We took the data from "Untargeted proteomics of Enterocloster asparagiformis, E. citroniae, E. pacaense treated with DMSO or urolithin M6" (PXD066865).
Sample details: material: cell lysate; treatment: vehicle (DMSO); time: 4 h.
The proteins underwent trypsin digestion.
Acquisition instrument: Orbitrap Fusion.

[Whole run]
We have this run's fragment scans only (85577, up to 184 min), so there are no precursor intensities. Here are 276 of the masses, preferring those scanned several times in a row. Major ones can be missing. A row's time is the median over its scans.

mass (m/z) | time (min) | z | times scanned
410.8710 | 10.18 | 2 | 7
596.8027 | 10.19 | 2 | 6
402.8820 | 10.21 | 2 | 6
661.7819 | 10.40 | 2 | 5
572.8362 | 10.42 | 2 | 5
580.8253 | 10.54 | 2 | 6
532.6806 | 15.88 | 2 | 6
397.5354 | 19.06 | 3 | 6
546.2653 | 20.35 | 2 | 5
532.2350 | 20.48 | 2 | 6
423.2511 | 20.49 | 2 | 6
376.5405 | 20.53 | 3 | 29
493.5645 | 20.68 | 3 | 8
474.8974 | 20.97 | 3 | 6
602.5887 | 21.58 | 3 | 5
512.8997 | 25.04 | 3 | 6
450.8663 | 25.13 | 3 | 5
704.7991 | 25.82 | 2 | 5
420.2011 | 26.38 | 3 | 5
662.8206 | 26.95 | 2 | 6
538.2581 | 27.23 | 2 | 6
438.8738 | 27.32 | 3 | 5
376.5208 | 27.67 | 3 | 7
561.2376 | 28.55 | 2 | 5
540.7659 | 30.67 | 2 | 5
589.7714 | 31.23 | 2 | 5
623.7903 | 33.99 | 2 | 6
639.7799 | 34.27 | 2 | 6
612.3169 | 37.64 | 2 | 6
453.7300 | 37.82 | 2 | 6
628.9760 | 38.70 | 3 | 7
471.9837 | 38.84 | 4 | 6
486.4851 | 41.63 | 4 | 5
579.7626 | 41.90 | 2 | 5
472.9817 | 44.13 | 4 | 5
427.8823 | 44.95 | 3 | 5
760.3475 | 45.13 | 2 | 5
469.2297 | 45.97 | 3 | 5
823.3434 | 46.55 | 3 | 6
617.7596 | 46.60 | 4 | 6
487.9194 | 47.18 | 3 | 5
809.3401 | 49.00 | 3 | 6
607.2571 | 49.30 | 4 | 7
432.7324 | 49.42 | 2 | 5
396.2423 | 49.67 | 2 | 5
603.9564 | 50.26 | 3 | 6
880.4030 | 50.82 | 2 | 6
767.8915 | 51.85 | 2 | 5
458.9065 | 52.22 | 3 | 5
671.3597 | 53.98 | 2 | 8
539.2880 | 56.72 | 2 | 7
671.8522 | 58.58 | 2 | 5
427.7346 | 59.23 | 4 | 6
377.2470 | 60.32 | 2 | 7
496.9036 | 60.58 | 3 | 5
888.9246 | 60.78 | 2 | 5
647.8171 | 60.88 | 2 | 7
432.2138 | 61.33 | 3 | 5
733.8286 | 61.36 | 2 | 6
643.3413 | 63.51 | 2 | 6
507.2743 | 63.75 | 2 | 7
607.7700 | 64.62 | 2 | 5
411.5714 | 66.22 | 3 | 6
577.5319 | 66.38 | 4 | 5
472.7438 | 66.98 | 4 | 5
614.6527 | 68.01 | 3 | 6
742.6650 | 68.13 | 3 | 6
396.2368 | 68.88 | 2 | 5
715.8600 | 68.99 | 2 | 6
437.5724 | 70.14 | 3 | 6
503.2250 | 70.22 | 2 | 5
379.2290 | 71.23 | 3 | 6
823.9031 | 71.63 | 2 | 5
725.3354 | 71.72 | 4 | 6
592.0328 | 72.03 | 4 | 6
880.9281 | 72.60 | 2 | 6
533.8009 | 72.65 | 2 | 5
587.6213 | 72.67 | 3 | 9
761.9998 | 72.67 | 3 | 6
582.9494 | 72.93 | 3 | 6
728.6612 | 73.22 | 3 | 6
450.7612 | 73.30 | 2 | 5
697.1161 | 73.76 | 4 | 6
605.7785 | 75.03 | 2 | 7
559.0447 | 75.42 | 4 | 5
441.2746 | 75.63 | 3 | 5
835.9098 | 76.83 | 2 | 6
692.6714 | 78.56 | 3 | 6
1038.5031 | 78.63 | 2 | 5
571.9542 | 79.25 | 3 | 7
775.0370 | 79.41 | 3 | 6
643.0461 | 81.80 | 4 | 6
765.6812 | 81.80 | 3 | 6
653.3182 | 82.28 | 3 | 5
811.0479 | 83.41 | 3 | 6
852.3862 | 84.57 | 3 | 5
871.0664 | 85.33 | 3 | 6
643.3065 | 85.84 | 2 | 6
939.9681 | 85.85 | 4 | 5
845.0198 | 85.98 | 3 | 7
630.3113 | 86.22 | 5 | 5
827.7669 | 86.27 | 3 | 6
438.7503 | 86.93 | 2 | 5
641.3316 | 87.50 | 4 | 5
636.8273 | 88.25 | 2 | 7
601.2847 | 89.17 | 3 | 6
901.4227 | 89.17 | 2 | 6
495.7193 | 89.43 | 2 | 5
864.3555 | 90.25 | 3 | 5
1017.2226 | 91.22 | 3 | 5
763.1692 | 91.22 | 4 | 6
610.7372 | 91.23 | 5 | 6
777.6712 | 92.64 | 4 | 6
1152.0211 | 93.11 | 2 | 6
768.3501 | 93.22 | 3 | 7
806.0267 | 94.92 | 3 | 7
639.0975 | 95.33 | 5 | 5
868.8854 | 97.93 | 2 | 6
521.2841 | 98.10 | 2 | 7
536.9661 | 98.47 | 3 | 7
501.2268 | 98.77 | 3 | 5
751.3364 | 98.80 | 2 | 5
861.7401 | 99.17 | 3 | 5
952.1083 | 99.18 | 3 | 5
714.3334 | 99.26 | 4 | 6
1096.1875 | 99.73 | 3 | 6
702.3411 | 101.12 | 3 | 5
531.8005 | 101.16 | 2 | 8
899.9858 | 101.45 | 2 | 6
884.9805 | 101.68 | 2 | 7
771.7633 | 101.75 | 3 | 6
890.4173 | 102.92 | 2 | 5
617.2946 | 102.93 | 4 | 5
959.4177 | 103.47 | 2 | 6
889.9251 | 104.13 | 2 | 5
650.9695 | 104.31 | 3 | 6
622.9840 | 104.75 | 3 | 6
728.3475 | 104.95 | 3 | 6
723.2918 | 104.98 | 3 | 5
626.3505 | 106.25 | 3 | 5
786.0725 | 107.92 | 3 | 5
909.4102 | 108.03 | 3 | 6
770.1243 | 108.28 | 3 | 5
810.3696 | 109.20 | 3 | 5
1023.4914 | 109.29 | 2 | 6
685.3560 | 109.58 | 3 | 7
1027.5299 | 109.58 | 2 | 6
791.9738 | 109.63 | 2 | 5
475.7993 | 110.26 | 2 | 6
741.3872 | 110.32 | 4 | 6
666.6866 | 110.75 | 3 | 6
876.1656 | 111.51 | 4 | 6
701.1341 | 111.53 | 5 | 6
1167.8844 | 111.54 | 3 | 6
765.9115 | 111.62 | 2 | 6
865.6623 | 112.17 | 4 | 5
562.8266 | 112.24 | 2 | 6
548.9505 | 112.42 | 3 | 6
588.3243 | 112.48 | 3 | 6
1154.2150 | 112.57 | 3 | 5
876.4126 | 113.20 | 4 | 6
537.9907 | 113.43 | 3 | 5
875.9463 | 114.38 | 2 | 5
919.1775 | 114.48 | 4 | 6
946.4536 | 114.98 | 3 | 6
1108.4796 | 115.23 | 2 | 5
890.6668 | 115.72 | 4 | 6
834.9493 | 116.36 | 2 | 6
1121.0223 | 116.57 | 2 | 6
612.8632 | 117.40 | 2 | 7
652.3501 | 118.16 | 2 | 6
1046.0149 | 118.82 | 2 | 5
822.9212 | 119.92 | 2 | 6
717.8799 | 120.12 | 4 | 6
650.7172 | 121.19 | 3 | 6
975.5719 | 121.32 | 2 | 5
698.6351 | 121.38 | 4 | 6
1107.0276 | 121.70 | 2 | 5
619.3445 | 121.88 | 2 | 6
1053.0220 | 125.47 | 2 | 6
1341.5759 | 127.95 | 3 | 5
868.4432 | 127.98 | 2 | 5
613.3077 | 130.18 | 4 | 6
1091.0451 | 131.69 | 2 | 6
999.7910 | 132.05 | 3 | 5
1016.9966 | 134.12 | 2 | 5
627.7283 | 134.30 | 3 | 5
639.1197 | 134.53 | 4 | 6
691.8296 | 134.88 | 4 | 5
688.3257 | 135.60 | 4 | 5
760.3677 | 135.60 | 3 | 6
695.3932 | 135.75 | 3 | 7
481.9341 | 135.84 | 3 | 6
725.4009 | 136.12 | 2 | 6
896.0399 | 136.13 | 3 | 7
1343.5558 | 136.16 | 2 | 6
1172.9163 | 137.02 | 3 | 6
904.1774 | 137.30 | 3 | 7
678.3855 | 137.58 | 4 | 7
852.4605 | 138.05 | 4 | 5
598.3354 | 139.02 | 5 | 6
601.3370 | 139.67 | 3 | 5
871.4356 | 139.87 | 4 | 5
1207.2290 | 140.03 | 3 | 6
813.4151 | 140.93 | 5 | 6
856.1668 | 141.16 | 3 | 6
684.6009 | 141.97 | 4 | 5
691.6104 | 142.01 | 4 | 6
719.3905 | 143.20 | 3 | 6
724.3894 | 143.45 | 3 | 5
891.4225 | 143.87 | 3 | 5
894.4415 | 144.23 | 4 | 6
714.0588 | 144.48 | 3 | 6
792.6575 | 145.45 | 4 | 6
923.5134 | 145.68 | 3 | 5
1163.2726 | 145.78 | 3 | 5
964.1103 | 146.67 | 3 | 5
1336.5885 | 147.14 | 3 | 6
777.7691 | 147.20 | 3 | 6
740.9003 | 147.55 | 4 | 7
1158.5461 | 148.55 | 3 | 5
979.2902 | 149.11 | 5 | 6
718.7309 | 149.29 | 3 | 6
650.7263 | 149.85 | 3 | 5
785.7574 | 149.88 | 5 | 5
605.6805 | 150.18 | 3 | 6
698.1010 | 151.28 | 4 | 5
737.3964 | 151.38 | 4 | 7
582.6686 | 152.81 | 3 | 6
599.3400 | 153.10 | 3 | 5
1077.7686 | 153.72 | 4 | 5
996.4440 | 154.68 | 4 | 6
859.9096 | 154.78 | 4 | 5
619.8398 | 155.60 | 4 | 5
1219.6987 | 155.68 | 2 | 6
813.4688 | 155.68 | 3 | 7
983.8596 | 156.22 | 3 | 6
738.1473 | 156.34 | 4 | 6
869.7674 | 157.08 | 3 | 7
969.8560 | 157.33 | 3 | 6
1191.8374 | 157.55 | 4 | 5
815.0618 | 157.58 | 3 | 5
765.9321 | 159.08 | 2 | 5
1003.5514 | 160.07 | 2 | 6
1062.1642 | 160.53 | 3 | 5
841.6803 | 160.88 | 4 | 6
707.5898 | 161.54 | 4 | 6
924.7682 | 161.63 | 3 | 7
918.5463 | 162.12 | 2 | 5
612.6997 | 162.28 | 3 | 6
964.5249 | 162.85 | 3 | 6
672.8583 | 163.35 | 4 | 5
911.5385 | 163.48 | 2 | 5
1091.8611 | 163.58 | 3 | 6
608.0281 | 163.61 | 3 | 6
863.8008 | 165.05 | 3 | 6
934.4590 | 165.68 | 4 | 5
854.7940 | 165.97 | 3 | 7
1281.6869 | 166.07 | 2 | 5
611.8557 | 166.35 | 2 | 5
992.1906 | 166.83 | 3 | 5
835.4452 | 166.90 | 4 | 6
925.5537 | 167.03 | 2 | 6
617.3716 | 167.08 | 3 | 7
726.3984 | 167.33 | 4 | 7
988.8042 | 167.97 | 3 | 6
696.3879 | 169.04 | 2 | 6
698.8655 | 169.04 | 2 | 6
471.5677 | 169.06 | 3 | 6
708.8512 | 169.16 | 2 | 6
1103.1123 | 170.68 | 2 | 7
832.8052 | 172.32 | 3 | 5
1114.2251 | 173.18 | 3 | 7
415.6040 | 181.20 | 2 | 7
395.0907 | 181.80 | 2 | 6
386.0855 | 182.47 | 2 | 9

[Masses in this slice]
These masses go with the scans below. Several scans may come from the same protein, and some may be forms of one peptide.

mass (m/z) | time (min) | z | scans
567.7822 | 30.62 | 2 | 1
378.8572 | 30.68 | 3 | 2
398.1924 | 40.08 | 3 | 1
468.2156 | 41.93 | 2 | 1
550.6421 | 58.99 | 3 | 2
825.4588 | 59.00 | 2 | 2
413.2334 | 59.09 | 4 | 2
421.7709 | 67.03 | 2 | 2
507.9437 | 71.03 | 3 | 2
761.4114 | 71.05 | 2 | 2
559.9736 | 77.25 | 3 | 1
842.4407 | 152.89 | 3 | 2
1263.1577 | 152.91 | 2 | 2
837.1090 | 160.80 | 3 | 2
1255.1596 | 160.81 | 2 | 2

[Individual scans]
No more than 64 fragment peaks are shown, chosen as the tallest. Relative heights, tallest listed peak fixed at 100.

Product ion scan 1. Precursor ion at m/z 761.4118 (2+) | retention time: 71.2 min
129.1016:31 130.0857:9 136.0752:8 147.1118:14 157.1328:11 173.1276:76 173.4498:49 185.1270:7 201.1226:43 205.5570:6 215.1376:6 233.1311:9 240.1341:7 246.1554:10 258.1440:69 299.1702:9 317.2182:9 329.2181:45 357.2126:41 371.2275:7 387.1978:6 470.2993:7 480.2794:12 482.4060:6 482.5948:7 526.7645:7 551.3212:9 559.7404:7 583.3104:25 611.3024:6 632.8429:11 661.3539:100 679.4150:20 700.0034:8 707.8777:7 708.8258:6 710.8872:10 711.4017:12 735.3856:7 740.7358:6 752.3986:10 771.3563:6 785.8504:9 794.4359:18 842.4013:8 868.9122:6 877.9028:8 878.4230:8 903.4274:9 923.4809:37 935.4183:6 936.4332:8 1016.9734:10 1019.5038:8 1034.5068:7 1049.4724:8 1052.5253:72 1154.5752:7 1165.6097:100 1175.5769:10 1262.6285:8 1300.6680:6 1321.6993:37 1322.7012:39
Explained peaks:
147.11	y1
317.22	y3
480.28	y4
551.32	y5
679.42	y6
794.44	y7
923.48	y8
1052.53	y9
526.76	y9²⁺
1165.61	y10
583.31	y10²⁺
632.84	y11²⁺
1321.70	y12
661.35	y12²⁺
710.89	y13²⁺
201.12	b2
258.14	b3
357.21	b4
470.30	b5
1262.63	b12
129.10	y1-H2O
130.09	y1-NH3
1034.51	y9-H2O
240.13	b3-H2O
173.13	a2
329.22	a4
752.40	p-H2O²⁺
136.08	imm(Y)
1322.70	y12 M+1
Top hit: TVGVIEEDKAYGIK
How sure: very high
Could also be: -
Source protein: Aldehyde-alcohol dehydrogenase (CLOSTASPAR_00305, C0CTK7, [Clostridium] asparagiforme)

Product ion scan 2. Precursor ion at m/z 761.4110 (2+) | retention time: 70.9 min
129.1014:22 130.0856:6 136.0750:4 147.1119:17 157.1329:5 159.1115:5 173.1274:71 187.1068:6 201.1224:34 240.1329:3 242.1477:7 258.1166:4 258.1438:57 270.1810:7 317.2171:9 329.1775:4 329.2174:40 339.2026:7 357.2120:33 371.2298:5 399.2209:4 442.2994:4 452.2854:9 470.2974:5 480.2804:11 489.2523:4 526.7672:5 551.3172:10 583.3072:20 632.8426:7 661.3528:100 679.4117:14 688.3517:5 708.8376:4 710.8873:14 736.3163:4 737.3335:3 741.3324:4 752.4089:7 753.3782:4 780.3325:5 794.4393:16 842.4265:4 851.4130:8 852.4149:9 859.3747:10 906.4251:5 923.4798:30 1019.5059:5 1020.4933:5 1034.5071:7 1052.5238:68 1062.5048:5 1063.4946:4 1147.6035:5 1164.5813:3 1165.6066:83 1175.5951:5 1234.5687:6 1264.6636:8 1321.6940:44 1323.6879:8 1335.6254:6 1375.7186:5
The same precursor as scan 1 and at about the same time. The peaks in common include scan 1's y9, y9²⁺, y10, y10²⁺, y11²⁺, y12, y12²⁺ and y13²⁺.
Explained peaks:
147.11	y1
317.22	y3
480.28	y4
551.32	y5
679.41	y6
794.44	y7
923.48	y8
1052.52	y9
526.77	y9²⁺
1165.61	y10
583.31	y10²⁺
1264.66	y11
632.84	y11²⁺
1321.69	y12
661.35	y12²⁺
710.89	y13²⁺
201.12	b2
258.14	b3
357.21	b4
470.30	b5
1375.72	b13
688.35	b13²⁺
129.10	y1-H2O
130.09	y1-NH3
1034.51	y9-H2O
1147.60	y10-H2O
240.13	b3-H2O
339.20	b4-H2O
452.29	b5-H2O
173.13	a2
329.22	a4
442.30	a5
752.41	p-H2O²⁺
270.18	internal-GVI
399.22	internal-GVIE
136.08	imm(Y)
Top hit: TVGVIEEDKAYGIK
How sure: very high
Could also be: -
Source protein: Aldehyde-alcohol dehydrogenase (CLOSTASPAR_00305, C0CTK7, [Clostridium] asparagiforme)

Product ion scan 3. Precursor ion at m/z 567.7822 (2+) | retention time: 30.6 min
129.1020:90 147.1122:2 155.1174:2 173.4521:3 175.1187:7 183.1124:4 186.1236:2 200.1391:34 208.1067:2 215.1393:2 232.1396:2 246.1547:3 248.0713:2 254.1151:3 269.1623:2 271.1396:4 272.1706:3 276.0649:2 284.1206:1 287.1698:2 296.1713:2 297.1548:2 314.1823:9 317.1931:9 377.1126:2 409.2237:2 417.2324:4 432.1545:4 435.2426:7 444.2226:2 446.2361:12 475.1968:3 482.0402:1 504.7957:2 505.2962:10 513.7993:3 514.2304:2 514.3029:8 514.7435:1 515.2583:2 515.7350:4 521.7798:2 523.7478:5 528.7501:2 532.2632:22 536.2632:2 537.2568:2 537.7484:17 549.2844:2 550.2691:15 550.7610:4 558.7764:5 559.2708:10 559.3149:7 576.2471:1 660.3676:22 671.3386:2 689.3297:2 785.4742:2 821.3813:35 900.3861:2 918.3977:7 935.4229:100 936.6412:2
Explained peaks:
175.12	y1
246.15	y2
317.19	y3
446.24	y4
559.31	y5
660.37	y6
821.38	y7
935.42	y8
532.26	y9²⁺
200.14	b2
314.18	b3
475.20	b4
576.25	b5
689.33	b6
918.40	y8-NH3
523.75	y9-NH3²⁺
183.11	b2-NH3
296.17	b3-H2O
297.15	b3-NH3
558.78	p-H2O²⁺
559.27	p-NH3²⁺
215.14	internal-TI
248.07	internal-NC[+58.0055]-CO
276.06	internal-NC[+58.0055]
377.11	internal-NC[+58.0055]T
Top hit: AKNC[+58.0055]TIEAAR
How sure: high
Could also be: -
Source protein: Aldehyde-alcohol dehydrogenase (CLOSTASPAR_00305, C0CTK7, [Clostridium] asparagiforme)

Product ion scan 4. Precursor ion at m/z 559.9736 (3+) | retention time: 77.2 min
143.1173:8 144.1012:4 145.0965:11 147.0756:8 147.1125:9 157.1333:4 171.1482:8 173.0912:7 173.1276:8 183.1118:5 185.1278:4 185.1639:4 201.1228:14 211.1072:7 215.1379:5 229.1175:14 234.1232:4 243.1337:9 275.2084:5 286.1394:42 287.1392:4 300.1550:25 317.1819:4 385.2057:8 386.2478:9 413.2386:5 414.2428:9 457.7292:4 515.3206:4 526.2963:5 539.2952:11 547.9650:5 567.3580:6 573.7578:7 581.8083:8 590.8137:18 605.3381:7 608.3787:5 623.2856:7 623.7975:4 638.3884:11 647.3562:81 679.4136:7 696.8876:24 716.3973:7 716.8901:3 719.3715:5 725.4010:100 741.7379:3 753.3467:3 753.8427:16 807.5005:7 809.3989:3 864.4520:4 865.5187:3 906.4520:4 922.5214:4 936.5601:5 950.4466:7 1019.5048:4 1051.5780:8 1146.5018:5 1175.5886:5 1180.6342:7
Explained peaks:
147.11	y1
275.21	y2
608.38	y5
679.41	y6
807.50	y7
922.52	y8
1051.58	y9
526.30	y9²⁺
1180.63	y10
590.81	y10²⁺
647.36	y11²⁺
696.89	y12²⁺
725.40	y13²⁺
229.12	b2
286.14	b3
385.21	b4
581.81	y10-H2O²⁺
716.40	y13-H2O²⁺
716.89	y13-NH3²⁺
211.11	b2-H2O
201.12	a2
215.14	internal-IE-CO
243.13	internal-IE
Top hit: [Formyl]-TVGVIEEDKAYGIKK
How sure: moderate
Could also be: T[Formyl]VGVIEEDKAYGIKK [very low]
The site of the modification is ambiguous.
Source protein: Aldehyde-alcohol dehydrogenase (CLOSTASPAR_00305, C0CTK7, [Clostridium] asparagiforme)

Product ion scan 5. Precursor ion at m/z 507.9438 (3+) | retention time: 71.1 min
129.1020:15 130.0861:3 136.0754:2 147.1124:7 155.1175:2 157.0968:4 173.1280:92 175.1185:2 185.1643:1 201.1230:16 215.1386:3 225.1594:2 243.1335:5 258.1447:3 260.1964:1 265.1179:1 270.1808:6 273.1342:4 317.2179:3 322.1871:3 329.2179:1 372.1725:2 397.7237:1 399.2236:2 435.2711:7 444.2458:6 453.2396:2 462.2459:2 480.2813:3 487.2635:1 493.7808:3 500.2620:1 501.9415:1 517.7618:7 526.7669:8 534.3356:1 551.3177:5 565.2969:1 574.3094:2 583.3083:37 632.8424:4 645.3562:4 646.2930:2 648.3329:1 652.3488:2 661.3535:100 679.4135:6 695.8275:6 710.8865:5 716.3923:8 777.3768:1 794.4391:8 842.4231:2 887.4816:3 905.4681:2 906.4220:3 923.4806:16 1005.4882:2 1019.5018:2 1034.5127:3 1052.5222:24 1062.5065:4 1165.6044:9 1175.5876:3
Same neutral mass as scan 1, at another charge and at about the same time. The peaks in common include that scan's y8, y9, y9²⁺, y10, y10²⁺, y11²⁺, y12²⁺ and y13²⁺.
Explained peaks:
147.11	y1
260.20	y2
317.22	y3
480.28	y4
551.32	y5
679.41	y6
794.44	y7
397.72	y7²⁺
923.48	y8
462.25	y8²⁺
1052.52	y9
526.77	y9²⁺
1165.60	y10
583.31	y10²⁺
632.84	y11²⁺
661.35	y12²⁺
710.89	y13²⁺
201.12	b2
258.14	b3
129.10	y1-H2O
130.09	y1-NH3
905.47	y8-H2O
453.24	y8-H2O²⁺
1034.51	y9-H2O
517.76	y9-H2O²⁺
652.35	y12-H2O²⁺
173.13	a2
501.94	p-H2O³⁺
157.10	internal-VG
215.14	internal-IE-CO
243.13	internal-IE
270.18	internal-GVI
399.22	internal-GVIE
136.08	imm(Y)
Top hit: TVGVIEEDKAYGIK
How sure: very high
Could also be: -
Source protein: Aldehyde-alcohol dehydrogenase (CLOSTASPAR_00305, C0CTK7, [Clostridium] asparagiforme)

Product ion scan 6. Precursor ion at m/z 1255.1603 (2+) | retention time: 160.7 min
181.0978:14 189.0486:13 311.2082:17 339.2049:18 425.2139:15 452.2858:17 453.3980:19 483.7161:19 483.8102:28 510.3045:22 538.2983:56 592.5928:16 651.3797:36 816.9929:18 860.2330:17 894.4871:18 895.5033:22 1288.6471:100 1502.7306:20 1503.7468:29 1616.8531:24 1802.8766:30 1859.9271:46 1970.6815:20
Explained peaks:
1288.65	y11
1502.73	y13
425.21	b6
538.30	b7
651.38	b8
894.49	b10
510.30	a7
452.29	internal-PAGII
1503.75	y13 M+1
Top hit: AGAPAGIIGWIDVPSLELTNEVMR
How sure: high
Could also be: -
Source protein: Aldehyde-alcohol dehydrogenase (CLOSTASPAR_00305, C0CTK7, [Clostridium] asparagiforme)

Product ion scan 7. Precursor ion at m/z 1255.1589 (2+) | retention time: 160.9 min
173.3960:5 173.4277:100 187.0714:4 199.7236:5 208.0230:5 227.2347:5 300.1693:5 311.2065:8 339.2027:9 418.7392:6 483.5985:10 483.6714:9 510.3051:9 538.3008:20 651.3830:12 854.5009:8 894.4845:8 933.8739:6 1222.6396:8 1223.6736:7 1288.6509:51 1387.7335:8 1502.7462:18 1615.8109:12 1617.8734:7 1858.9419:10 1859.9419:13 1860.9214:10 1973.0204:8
The same precursor as scan 6 and at about the same time. Shared peaks include scan 6's b7, b8, b10, y11 and y13.
Explained peaks:
1288.65	y11
1387.73	y12
1502.75	y13
1615.81	y14
1858.94	y16
538.30	b7
651.38	b8
894.48	b10
510.31	a7
339.20	internal-PAGI
1859.94	y16 M+1
Top hit: AGAPAGIIGWIDVPSLELTNEVMR
How sure: high
Could also be: -
Source protein: Aldehyde-alcohol dehydrogenase (CLOSTASPAR_00305, C0CTK7, [Clostridium] asparagiforme)

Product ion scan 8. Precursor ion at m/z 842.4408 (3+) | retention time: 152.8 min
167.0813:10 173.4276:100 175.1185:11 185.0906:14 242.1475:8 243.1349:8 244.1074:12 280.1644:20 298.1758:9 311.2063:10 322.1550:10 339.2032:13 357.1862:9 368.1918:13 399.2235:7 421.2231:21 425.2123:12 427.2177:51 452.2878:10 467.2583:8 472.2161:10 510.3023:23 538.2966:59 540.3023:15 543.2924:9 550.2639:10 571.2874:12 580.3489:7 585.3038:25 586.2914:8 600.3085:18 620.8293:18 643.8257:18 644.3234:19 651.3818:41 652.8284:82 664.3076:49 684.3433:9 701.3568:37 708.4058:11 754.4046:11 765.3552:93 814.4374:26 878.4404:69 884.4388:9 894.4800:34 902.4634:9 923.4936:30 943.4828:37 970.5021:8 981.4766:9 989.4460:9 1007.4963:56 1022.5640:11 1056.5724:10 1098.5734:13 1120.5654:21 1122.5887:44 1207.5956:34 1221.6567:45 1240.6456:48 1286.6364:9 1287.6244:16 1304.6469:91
Relative to scan 6, the neutral mass is about 15.99 Da heavier. Recurring here: scan 6's b6, b7, b8 and b10. Moved by the same mass: that scan's y11 to 1304.65.
Explained peaks:
175.12	y1
322.16	y2
421.22	y3
550.26	y4
664.31	y5
765.36	y6
878.44	y7
1120.57	y9
1207.60	y10
1304.65	y11
652.83	y11²⁺
368.19	b5
425.21	b6
538.30	b7
651.38	b8
708.41	b9
894.48	b10
1122.59	b12
1221.66	b13
600.31	y5-CH4SO
701.36	y6-CH4SO
814.44	y7-CH4SO
943.48	y8-CH4SO
1056.57	y9-CH4SO
1240.65	y11-CH4SO
1286.64	y11-H2O
1287.62	y11-NH3
620.83	y11-CH4SO²⁺
643.83	y11-H2O²⁺
510.30	a7
167.08	internal-PS-H2O
185.09	internal-PS
242.15	internal-AGI
243.13	internal-LE
244.11	internal-GW
280.16	internal-PSL-H2O
298.18	internal-PSL
339.20	internal-PAGI
427.22	internal-PSLE
452.29	internal-PAGII
472.22	internal-GWID
540.30	internal-PSLEL
644.32	y11-H2O²⁺ M+1
Top hit: AGAPAGIIGWIDVPSLELTNEVM[Oxidation]R
How sure: very high
Could also be: -
Source protein: Aldehyde-alcohol dehydrogenase (CLOSTASPAR_00305, C0CTK7, [Clostridium] asparagiforme)

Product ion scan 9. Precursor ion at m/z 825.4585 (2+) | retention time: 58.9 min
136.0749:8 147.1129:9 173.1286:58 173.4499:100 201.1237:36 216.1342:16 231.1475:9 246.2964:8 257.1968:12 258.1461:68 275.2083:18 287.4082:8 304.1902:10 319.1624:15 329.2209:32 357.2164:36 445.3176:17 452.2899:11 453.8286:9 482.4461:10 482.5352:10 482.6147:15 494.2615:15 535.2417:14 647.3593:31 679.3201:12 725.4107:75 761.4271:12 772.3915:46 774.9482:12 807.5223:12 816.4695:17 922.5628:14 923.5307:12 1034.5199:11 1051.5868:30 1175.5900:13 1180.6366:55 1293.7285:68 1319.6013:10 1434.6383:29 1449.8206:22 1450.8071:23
Against scan 5, this peptide measures about 128.09 Da heavier. Recurring here: that scan's b2, b3 and y1. Shifted by that mass, divided by the ion's charge: scan 5's y3 to 445.32 (y4 here), y6 to 807.52 (y7 here), y8 to 1051.59 (y9 here), y9 to 1180.64 (y10 here), y10²⁺ to 647.36 (y11²⁺ here).
Explained peaks:
147.11	y1
275.21	y2
445.32	y4
807.52	y7
1051.59	y9
1180.64	y10
1293.73	y11
647.36	y11²⁺
1449.82	y13
725.41	y13²⁺
774.95	y14²⁺
201.12	b2
258.15	b3
357.22	b4
452.29	b5-H2O
173.13	a2
329.22	a4
816.47	p-H2O²⁺
136.07	imm(Y)
Top hit: TVGVIEEDKAYGIKK
How sure: very high
Could also be: -
Source protein: Aldehyde-alcohol dehydrogenase (CLOSTASPAR_00305, C0CTK7, [Clostridium] asparagiforme)

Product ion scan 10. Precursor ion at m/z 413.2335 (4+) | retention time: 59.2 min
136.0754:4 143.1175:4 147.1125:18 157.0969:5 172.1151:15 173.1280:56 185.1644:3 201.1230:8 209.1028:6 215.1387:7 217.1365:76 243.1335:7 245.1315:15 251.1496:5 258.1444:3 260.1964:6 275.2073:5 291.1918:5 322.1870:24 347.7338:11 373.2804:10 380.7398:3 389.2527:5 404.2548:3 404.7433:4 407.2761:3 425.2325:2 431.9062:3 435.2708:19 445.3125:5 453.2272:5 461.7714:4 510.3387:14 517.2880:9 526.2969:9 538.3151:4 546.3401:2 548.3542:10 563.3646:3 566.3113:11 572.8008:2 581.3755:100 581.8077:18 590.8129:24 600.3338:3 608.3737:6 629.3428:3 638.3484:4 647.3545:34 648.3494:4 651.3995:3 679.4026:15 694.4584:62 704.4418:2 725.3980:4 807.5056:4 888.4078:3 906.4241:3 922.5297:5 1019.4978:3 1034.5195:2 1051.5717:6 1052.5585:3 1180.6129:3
Same neutral mass as scan 9, in a different charge state and at about the same time. Recurring here: that scan's y1, y2, y4, y7, y9, y10, y11²⁺ and y13²⁺.
Explained peaks:
147.11	y1
275.21	y2
445.31	y4
608.37	y5
807.51	y7
404.25	y7²⁺
922.53	y8
461.77	y8²⁺
1051.57	y9
526.30	y9²⁺
1180.61	y10
590.81	y10²⁺
647.35	y11²⁺
431.91	y11³⁺
725.40	y13²⁺
201.12	b2
258.14	b3
517.29	y9-H2O²⁺
581.81	y10-H2O²⁺
638.35	y11-H2O²⁺
173.13	a2
136.08	imm(Y)
Top hit: TVGVIEEDKAYGIKK
How sure: very high
Could also be: -
Source protein: Aldehyde-alcohol dehydrogenase (CLOSTASPAR_00305, C0CTK7, [Clostridium] asparagiforme)
Likely co-fragmented peptide: MLAHLLK, 2+, precursor 413.25. Ions: b2 245.13, y2 260.20, y3 373.28, b4 453.23, y4 510.34, b5 566.31, y5 581.38, y6 694.46

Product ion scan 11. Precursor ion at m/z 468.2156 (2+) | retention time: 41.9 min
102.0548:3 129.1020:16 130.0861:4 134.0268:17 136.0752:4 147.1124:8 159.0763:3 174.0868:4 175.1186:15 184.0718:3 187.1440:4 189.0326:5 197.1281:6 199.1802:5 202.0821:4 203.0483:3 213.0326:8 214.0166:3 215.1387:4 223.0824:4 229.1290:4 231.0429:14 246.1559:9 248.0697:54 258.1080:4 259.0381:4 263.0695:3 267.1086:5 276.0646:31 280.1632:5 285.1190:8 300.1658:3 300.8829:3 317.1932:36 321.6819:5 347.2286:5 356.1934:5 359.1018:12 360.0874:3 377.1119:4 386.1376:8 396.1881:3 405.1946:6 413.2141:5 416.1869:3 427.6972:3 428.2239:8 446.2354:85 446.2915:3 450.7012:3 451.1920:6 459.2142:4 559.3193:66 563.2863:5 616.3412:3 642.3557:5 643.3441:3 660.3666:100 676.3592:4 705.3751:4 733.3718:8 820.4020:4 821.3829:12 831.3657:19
Relative to scan 3, this peptide measures about 199.13 Da lighter. Shared peaks include that scan's y1, y2, y3, y4, y5, y6 and y7. Moved by the same mass: that scan's b4 to 276.06 (b2 here), b5 to 377.11 (b3 here).
Explained peaks:
175.12	y1
246.16	y2
317.19	y3
446.24	y4
559.32	y5
280.16	y5²⁺
660.37	y6
821.38	y7
276.06	b2
377.11	b3
229.13	y2-NH3
300.17	y3-NH3
428.22	y4-H2O
642.36	y6-H2O
643.34	y6-NH3
321.68	y6-H2O²⁺
259.04	b2-NH3
359.10	b3-H2O
360.09	b3-NH3
248.07	a2
459.21	p-H2O²⁺
187.14	internal-TI-CO
197.13	internal-TI-H2O
215.14	internal-TI
263.07	internal-C[+58.0055]T
102.05	imm(E)
Top hit: NC[+58.0055]TIEAAR
How sure: high
Could also be: -
Source protein: Aldehyde-alcohol dehydrogenase (CLOSTASPAR_00305, C0CTK7, [Clostridium] asparagiforme)

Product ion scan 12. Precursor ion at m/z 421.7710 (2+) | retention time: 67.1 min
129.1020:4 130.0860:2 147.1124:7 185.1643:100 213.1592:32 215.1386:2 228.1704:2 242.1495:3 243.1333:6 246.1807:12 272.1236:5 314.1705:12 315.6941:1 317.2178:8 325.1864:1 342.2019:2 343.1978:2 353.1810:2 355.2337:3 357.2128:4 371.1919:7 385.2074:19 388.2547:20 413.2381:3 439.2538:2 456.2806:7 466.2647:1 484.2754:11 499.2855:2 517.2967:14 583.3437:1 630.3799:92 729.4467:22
Explained peaks:
147.11	y1
246.18	y2
317.22	y3
388.25	y4
517.30	y5
630.38	y6
315.69	y6²⁺
729.45	y7
213.16	b2
129.10	y1-H2O
130.09	y1-NH3
228.17	y2-H2O
499.29	y5-H2O
185.16	a2
215.14	internal-LE-CO
242.15	internal-AAV
243.13	internal-LE
272.12	internal-EAA
314.17	internal-LEA
342.20	internal-VLE
371.19	internal-EAAV
385.21	internal-LEAA
413.24	internal-VLEA
Top hit: IVLEAAVK
How sure: very high
Could also be: -
Source protein: Aldehyde-alcohol dehydrogenase (CLOSTASPAR_00305, C0CTK7, [Clostridium] asparagiforme)

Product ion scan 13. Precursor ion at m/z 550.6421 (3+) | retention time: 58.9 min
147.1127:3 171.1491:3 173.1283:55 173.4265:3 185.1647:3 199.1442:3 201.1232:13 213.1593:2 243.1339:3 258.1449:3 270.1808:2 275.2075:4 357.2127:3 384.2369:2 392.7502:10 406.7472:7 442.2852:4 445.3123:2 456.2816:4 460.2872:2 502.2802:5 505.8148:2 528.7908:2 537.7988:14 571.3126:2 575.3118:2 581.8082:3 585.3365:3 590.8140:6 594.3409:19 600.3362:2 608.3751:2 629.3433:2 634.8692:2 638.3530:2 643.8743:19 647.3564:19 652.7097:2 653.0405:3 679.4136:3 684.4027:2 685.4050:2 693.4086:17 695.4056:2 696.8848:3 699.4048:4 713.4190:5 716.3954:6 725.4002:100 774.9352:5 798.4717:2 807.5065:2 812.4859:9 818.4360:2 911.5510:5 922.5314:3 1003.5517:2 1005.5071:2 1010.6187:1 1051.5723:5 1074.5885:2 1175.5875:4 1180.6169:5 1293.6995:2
Same neutral mass as scan 10, at another charge and at about the same time. Shared peaks include that scan's y5, y7, y8, y9, y10, y10²⁺, y11²⁺ and y13²⁺.
Explained peaks:
147.11	y1
275.21	y2
445.31	y4
608.38	y5
679.41	y6
807.51	y7
922.53	y8
1051.57	y9
1180.62	y10
590.81	y10²⁺
1293.70	y11
647.36	y11²⁺
696.88	y12²⁺
725.40	y13²⁺
774.94	y14²⁺
201.12	b2
258.14	b3
357.21	b4
581.81	y10-H2O²⁺
638.35	y11-H2O²⁺
716.40	y13-H2O²⁺
173.13	a2
185.16	internal-VI-CO
213.16	internal-VI
243.13	internal-IE
270.18	internal-GVI
Top hit: TVGVIEEDKAYGIKK
How sure: very high
Could also be: -
Source protein: Aldehyde-alcohol dehydrogenase (CLOSTASPAR_00305, C0CTK7, [Clostridium] asparagiforme)

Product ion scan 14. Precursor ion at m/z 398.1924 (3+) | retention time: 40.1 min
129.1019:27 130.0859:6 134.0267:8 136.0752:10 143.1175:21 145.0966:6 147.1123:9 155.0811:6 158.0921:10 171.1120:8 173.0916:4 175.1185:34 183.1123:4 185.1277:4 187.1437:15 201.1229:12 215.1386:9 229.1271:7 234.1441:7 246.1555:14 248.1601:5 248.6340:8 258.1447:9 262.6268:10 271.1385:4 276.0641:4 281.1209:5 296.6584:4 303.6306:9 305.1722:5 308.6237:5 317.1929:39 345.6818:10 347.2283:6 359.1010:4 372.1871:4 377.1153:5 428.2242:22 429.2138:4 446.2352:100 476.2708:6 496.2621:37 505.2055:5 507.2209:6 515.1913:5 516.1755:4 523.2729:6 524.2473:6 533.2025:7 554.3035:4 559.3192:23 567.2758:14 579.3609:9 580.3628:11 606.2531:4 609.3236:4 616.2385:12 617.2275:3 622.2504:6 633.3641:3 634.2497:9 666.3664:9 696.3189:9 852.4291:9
Explained peaks:
175.12	y1
246.16	y2
317.19	y3
446.24	y4
559.32	y5
258.14	b2
372.19	b3
533.20	b4
634.25	b5
158.09	y1-NH3
229.13	y2-NH3
428.22	y4-H2O
515.19	b4-H2O
516.18	b4-NH3
616.24	b5-H2O
617.23	b5-NH3
308.62	b5-H2O²⁺
505.21	a4
606.25	a5
187.14	internal-TI-CO
215.14	internal-TI
276.06	internal-NC[+58.0055]
359.10	internal-NC[+58.0055]T-H2O
377.12	internal-NC[+58.0055]T
Top hit: AK[+58.0055]NC[+58.0055]TIEAAR
How sure: low
Could also be: -
Source protein: Aldehyde-alcohol dehydrogenase (CLOSTASPAR_00305, C0CTK7, [Clostridium] asparagiforme), if the peptide is right

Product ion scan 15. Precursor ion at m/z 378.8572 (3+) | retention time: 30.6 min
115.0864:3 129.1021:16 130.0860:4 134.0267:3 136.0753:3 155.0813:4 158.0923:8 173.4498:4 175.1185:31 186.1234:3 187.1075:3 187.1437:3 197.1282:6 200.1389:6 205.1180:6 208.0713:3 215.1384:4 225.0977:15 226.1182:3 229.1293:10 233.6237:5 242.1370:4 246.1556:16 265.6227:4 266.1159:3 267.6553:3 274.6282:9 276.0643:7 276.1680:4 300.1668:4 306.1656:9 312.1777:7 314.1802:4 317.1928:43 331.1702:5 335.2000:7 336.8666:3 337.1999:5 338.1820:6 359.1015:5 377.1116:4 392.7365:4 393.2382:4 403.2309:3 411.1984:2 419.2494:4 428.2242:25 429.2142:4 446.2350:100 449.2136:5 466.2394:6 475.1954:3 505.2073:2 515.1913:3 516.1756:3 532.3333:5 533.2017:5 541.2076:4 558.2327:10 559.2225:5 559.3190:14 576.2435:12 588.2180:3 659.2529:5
Same neutral mass as scan 3, at another charge and at about the same time. Recurring here: scan 3's b3, b4, b5, y1, y2, y3, y4 and y5.
Explained peaks:
175.12	y1
246.16	y2
317.19	y3
446.24	y4
559.32	y5
411.20	y7²⁺
200.14	b2
314.18	b3
475.20	b4
576.24	b5
158.09	y1-NH3
229.13	y2-NH3
300.17	y3-NH3
428.22	y4-H2O
558.23	b5-H2O
559.22	b5-NH3
187.14	internal-TI-CO
197.13	internal-TI-H2O
215.14	internal-TI
276.06	internal-NC[+58.0055]
359.10	internal-NC[+58.0055]T-H2O
377.11	internal-NC[+58.0055]T
505.21	internal-KNC[+58.0055]T
Top hit: AKNC[+58.0055]TIEAAR
How sure: high
Could also be: -
Source protein: Aldehyde-alcohol dehydrogenase (CLOSTASPAR_00305, C0CTK7, [Clostridium] asparagiforme)

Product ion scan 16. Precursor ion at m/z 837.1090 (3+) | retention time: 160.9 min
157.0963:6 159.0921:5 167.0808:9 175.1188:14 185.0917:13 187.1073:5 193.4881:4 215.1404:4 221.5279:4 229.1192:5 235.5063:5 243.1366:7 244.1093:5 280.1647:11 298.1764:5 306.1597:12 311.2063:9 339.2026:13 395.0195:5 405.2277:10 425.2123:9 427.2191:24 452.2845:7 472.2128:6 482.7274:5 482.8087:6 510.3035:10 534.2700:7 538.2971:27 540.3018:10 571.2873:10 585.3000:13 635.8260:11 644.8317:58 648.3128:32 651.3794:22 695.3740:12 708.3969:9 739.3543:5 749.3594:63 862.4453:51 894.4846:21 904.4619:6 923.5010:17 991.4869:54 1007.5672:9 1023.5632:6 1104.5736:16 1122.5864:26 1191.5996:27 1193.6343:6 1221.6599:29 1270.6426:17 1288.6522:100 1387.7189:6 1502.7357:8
The same neutral mass as scan 6, in a different charge state and at about the same time. Shared peaks include that scan's b6, b7, b8, b10, y11 and y13.
Explained peaks:
175.12	y1
306.16	y2
405.23	y3
534.27	y4
648.31	y5
749.36	y6
862.45	y7
991.49	y8
1104.57	y9
1191.60	y10
1288.65	y11
644.83	y11²⁺
1387.72	y12
1502.74	y13
425.21	b6
538.30	b7
651.38	b8
708.40	b9
894.48	b10
1007.57	b11
1122.59	b12
1221.66	b13
1270.64	y11-H2O
635.83	y11-H2O²⁺
510.30	a7
157.10	internal-PS-CO
167.08	internal-PS-H2O
185.09	internal-PS
215.14	internal-LT
229.12	internal-ID
244.11	internal-GW
280.16	internal-PSL-H2O
298.18	internal-PSL
339.20	internal-PAGI
427.22	internal-PSLE
452.28	internal-PAGII
540.30	internal-PSLEL
159.09	imm(W)
Top hit: AGAPAGIIGWIDVPSLELTNEVMR
How sure: very high
Could also be: -
Source protein: Aldehyde-alcohol dehydrogenase (CLOSTASPAR_00305, C0CTK7, [Clostridium] asparagiforme)

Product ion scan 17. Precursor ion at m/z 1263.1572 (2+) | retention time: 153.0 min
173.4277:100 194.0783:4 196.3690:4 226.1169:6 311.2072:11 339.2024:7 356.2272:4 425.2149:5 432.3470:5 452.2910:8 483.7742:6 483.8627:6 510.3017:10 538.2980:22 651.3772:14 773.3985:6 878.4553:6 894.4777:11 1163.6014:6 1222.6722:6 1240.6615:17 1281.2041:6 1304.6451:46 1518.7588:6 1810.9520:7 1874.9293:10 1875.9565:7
Same neutral mass as scan 8, at another charge and at about the same time. The peaks in common include that scan's b6, b7, b8, b10, y7 and y11.
Explained peaks:
878.46	y7
1304.65	y11
1518.76	y13
1874.93	y16
1163.60	y21²⁺
425.21	b6
538.30	b7
651.38	b8
894.48	b10
510.30	a7
226.12	internal-GAP
339.20	internal-PAGI
Top hit: AGAPAGIIGWIDVPSLELTNEVM[Oxidation]R
How sure: high
Could also be: -
Source protein: Aldehyde-alcohol dehydrogenase (CLOSTASPAR_00305, C0CTK7, [Clostridium] asparagiforme)

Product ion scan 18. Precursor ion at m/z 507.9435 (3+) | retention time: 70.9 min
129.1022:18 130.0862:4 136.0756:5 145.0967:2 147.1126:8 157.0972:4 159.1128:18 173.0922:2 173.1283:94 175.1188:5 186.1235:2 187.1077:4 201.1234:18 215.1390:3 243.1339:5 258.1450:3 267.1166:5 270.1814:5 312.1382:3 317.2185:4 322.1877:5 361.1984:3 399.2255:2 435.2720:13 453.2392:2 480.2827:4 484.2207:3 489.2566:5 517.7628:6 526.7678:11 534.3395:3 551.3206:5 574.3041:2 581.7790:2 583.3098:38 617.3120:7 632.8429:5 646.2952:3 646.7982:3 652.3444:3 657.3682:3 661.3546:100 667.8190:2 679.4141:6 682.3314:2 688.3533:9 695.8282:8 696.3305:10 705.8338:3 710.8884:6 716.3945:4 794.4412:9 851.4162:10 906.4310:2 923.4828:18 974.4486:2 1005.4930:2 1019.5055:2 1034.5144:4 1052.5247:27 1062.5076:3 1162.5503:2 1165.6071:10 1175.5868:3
The same neutral mass as scan 1, at another charge and at about the same time. Recurring here: scan 1's y8, y9, y9²⁺, y10, y10²⁺, y11²⁺, y12²⁺ and y13²⁺.
Explained peaks:
147.11	y1
317.22	y3
159.11	y3²⁺
480.28	y4
551.32	y5
679.41	y6
794.44	y7
923.48	y8
1052.52	y9
526.77	y9²⁺
1165.61	y10
583.31	y10²⁺
632.84	y11²⁺
661.35	y12²⁺
710.89	y13²⁺
201.12	b2
258.15	b3
688.35	b13²⁺
129.10	y1-H2O
130.09	y1-NH3
453.24	y8-H2O²⁺
1034.51	y9-H2O
517.76	y9-H2O²⁺
574.30	y10-H2O²⁺
652.34	y12-H2O²⁺
173.13	a2
157.10	internal-VG
215.14	internal-IE-CO
243.13	internal-IE
270.18	internal-GVI
399.23	internal-GVIE
136.08	imm(Y)
Top hit: TVGVIEEDKAYGIK
How sure: very high
Could also be: -
Source protein: Aldehyde-alcohol dehydrogenase (CLOSTASPAR_00305, C0CTK7, [Clostridium] asparagiforme)

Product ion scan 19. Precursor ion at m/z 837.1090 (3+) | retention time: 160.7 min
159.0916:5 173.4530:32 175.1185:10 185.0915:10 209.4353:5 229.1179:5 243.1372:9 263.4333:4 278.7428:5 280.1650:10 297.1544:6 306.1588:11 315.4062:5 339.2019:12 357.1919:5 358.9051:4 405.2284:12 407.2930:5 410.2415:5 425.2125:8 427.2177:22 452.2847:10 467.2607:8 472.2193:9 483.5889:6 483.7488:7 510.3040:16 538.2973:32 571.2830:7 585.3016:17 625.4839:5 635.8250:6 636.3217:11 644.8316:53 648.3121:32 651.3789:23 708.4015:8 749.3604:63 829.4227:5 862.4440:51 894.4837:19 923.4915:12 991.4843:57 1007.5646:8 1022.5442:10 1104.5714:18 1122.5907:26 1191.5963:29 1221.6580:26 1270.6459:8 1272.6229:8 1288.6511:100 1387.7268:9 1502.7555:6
Same precursor as scan 16 and at about the same time. Shared peaks include scan 16's y7, y8, y9, y10, y11, y11²⁺, y12 and y13.
Explained peaks:
175.12	y1
306.16	y2
405.23	y3
648.31	y5
749.36	y6
862.44	y7
991.48	y8
1104.57	y9
1191.60	y10
1288.65	y11
644.83	y11²⁺
1387.73	y12
1502.76	y13
297.15	b4
425.21	b6
538.30	b7
651.38	b8
708.40	b9
894.48	b10
1007.56	b11
1122.59	b12
1221.66	b13
1270.65	y11-H2O
635.83	y11-H2O²⁺
636.32	y11-NH3²⁺
510.30	a7
185.09	internal-PS
229.12	internal-ID
339.20	internal-PAGI
357.19	internal-IGW
427.22	internal-PSLE
452.28	internal-PAGII
472.22	internal-GWID
159.09	imm(W)
Top hit: AGAPAGIIGWIDVPSLELTNEVMR
How sure: very high
Could also be: -
Source protein: Aldehyde-alcohol dehydrogenase (CLOSTASPAR_00305, C0CTK7, [Clostridium] asparagiforme)

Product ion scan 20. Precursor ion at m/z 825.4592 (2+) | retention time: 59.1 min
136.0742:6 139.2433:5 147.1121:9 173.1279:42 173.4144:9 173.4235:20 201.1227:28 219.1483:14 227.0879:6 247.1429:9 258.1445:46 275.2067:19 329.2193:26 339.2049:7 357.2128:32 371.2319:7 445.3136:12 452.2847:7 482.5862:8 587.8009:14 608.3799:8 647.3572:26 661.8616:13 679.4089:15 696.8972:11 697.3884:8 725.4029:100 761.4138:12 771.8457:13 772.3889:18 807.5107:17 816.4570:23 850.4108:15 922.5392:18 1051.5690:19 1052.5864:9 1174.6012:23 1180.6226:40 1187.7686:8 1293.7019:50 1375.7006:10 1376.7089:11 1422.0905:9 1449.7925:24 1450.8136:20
Same neutral mass as scan 13, in a different charge state and at about the same time. The peaks in common include that scan's y7, y8, y9, y10, y11, y11²⁺, y12²⁺ and y13²⁺.
Explained peaks:
147.11	y1
275.21	y2
445.31	y4
608.38	y5
679.41	y6
807.51	y7
922.54	y8
1051.57	y9
1180.62	y10
1293.70	y11
647.36	y11²⁺
696.90	y12²⁺
1449.79	y13
725.40	y13²⁺
201.12	b2
258.14	b3
357.21	b4
1375.70	b13
339.20	b4-H2O
452.28	b5-H2O
173.13	a2
329.22	a4
816.46	p-H2O²⁺
136.07	imm(Y)
1376.71	b13 M+1
Top hit: TVGVIEEDKAYGIKK
How sure: very high
Could also be: -
Source protein: Aldehyde-alcohol dehydrogenase (CLOSTASPAR_00305, C0CTK7, [Clostridium] asparagiforme)

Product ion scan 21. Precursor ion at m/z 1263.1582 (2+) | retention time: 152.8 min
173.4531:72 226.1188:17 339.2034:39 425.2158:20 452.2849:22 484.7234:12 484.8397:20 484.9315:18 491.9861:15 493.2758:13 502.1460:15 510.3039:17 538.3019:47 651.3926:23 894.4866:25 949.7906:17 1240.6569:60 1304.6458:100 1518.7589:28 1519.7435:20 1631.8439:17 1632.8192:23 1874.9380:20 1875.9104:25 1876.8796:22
Same neutral mass as scan 8, in a different charge state and at about the same time. Shared peaks include scan 8's b6, b7, b8, b10 and y11.
Explained peaks:
1304.65	y11
1518.76	y13
1631.84	y14
1874.94	y16
425.22	b6
538.30	b7
651.39	b8
894.49	b10
1240.66	y11-CH4SO
510.30	a7
226.12	internal-GAP
339.20	internal-PAGI
Top hit: AGAPAGIIGWIDVPSLELTNEVM[Oxidation]R
How sure: high
Could also be: -
Source protein: Aldehyde-alcohol dehydrogenase (CLOSTASPAR_00305, C0CTK7, [Clostridium] asparagiforme)

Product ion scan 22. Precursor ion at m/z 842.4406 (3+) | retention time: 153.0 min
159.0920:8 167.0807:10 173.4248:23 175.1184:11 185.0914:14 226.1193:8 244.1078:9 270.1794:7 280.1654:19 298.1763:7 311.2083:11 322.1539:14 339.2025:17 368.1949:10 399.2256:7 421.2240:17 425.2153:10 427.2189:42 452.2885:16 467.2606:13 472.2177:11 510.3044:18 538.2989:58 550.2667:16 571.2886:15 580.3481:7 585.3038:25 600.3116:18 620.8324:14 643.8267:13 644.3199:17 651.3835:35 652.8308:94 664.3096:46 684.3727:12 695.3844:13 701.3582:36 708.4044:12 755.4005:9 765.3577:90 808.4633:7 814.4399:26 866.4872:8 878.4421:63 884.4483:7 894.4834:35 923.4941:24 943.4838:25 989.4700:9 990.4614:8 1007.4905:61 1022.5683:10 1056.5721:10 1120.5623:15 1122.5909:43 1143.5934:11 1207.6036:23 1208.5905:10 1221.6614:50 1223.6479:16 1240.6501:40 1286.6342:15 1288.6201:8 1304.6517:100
Same neutral mass as scan 17, in a different charge state and at about the same time. Shared peaks include scan 17's b6, b7, b8, b10, y7 and y11.
Explained peaks:
175.12	y1
322.15	y2
421.22	y3
550.27	y4
664.31	y5
765.36	y6
878.44	y7
1007.49	y8
1120.56	y9
1207.60	y10
1304.65	y11
652.83	y11²⁺
368.19	b5
425.22	b6
538.30	b7
651.38	b8
708.40	b9
894.48	b10
1122.59	b12
1221.66	b13
600.31	y5-CH4SO
701.36	y6-CH4SO
814.44	y7-CH4SO
943.48	y8-CH4SO
989.47	y8-H2O
990.46	y8-NH3
1056.57	y9-CH4SO
1240.65	y11-CH4SO
1286.63	y11-H2O
620.83	y11-CH4SO²⁺
643.83	y11-H2O²⁺
644.32	y11-NH3²⁺
510.30	a7
866.49	a10
167.08	internal-PS-H2O
185.09	internal-PS
226.12	internal-GAP
244.11	internal-GW
280.17	internal-PSL-H2O
298.18	internal-PSL
339.20	internal-PAGI
427.22	internal-PSLE
452.29	internal-PAGII
472.22	internal-GWID
159.09	imm(W)
Top hit: AGAPAGIIGWIDVPSLELTNEVM[Oxidation]R
How sure: very high
Could also be: -
Source protein: Aldehyde-alcohol dehydrogenase (CLOSTASPAR_00305, C0CTK7, [Clostridium] asparagiforme)

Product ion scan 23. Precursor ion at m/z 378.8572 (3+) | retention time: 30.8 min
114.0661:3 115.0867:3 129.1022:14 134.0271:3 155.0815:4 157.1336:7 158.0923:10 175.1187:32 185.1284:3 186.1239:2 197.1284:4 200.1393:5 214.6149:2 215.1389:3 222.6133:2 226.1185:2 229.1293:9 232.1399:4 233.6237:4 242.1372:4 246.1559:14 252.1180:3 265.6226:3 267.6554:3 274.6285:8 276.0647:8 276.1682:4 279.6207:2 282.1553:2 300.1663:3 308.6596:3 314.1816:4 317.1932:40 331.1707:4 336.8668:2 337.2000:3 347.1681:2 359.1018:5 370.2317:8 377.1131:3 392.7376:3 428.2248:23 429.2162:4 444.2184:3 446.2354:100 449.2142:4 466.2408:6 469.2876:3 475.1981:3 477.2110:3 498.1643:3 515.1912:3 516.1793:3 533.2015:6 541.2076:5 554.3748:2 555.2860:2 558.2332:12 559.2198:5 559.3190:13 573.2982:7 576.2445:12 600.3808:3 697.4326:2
The same precursor as scan 15 and at about the same time. The peaks in common include that scan's b3, b4, b5, y1, y2, y3, y4 and y5.
Explained peaks:
175.12	y1
246.16	y2
317.19	y3
446.24	y4
559.32	y5
200.14	b2
314.18	b3
475.20	b4
576.24	b5
158.09	y1-NH3
229.13	y2-NH3
300.17	y3-NH3
428.22	y4-H2O
214.61	y4-H2O²⁺
558.23	b5-H2O
559.22	b5-NH3
279.62	b5-H2O²⁺
197.13	internal-TI-H2O
215.14	internal-TI
276.06	internal-NC[+58.0055]
359.10	internal-NC[+58.0055]T-H2O
377.11	internal-NC[+58.0055]T
Top hit: AKNC[+58.0055]TIEAAR
How sure: high
Could also be: -
Source protein: Aldehyde-alcohol dehydrogenase (CLOSTASPAR_00305, C0CTK7, [Clostridium] asparagiforme)

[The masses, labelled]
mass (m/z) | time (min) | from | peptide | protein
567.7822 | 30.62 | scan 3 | AKNC[+58.0055]TIEAAR | Aldehyde-alcohol dehydrogenase (C0CTK7)
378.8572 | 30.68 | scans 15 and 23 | AKNC[+58.0055]TIEAAR | Aldehyde-alcohol dehydrogenase (C0CTK7)
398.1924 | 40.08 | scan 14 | AK[+58.0055]NC[+58.0055]TIEAAR (only a guess) | Aldehyde-alcohol dehydrogenase (C0CTK7), if the peptide is right
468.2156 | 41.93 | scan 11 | NC[+58.0055]TIEAAR | Aldehyde-alcohol dehydrogenase (C0CTK7)
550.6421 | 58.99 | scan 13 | TVGVIEEDKAYGIKK | Aldehyde-alcohol dehydrogenase (C0CTK7)
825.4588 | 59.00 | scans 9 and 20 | TVGVIEEDKAYGIKK | Aldehyde-alcohol dehydrogenase (C0CTK7)
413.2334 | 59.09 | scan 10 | TVGVIEEDKAYGIKK | Aldehyde-alcohol dehydrogenase (C0CTK7)
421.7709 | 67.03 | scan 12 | IVLEAAVK | Aldehyde-alcohol dehydrogenase (C0CTK7)
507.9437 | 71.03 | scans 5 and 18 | TVGVIEEDKAYGIK | Aldehyde-alcohol dehydrogenase (C0CTK7)
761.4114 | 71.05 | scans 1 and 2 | TVGVIEEDKAYGIK | Aldehyde-alcohol dehydrogenase (C0CTK7)
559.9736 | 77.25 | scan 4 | [Formyl]-TVGVIEEDKAYGIKK (site uncertain) | Aldehyde-alcohol dehydrogenase (C0CTK7)
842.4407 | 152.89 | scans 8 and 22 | AGAPAGIIGWIDVPSLELTNEVM[Oxidation]R | Aldehyde-alcohol dehydrogenase (C0CTK7)
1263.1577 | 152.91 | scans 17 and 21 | AGAPAGIIGWIDVPSLELTNEVM[Oxidation]R | Aldehyde-alcohol dehydrogenase (C0CTK7)
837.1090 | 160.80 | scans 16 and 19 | AGAPAGIIGWIDVPSLELTNEVMR | Aldehyde-alcohol dehydrogenase (C0CTK7)
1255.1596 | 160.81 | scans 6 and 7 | AGAPAGIIGWIDVPSLELTNEVMR | Aldehyde-alcohol dehydrogenase (C0CTK7)

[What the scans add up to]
- Scans 1, 2, 3, 4, 5, 6, 7, 8, 9, 10, 11, 12, 13, 15, 16, 17, 18, 19, 20, 21, 22 and 23: 6 peptides of Aldehyde-alcohol dehydrogenase (CLOSTASPAR_00305, C0CTK7, [Clostridium] asparagiforme). These scans cover residues 100-114 and 157-198 of its 875 residues. Scan 14 may belong here too.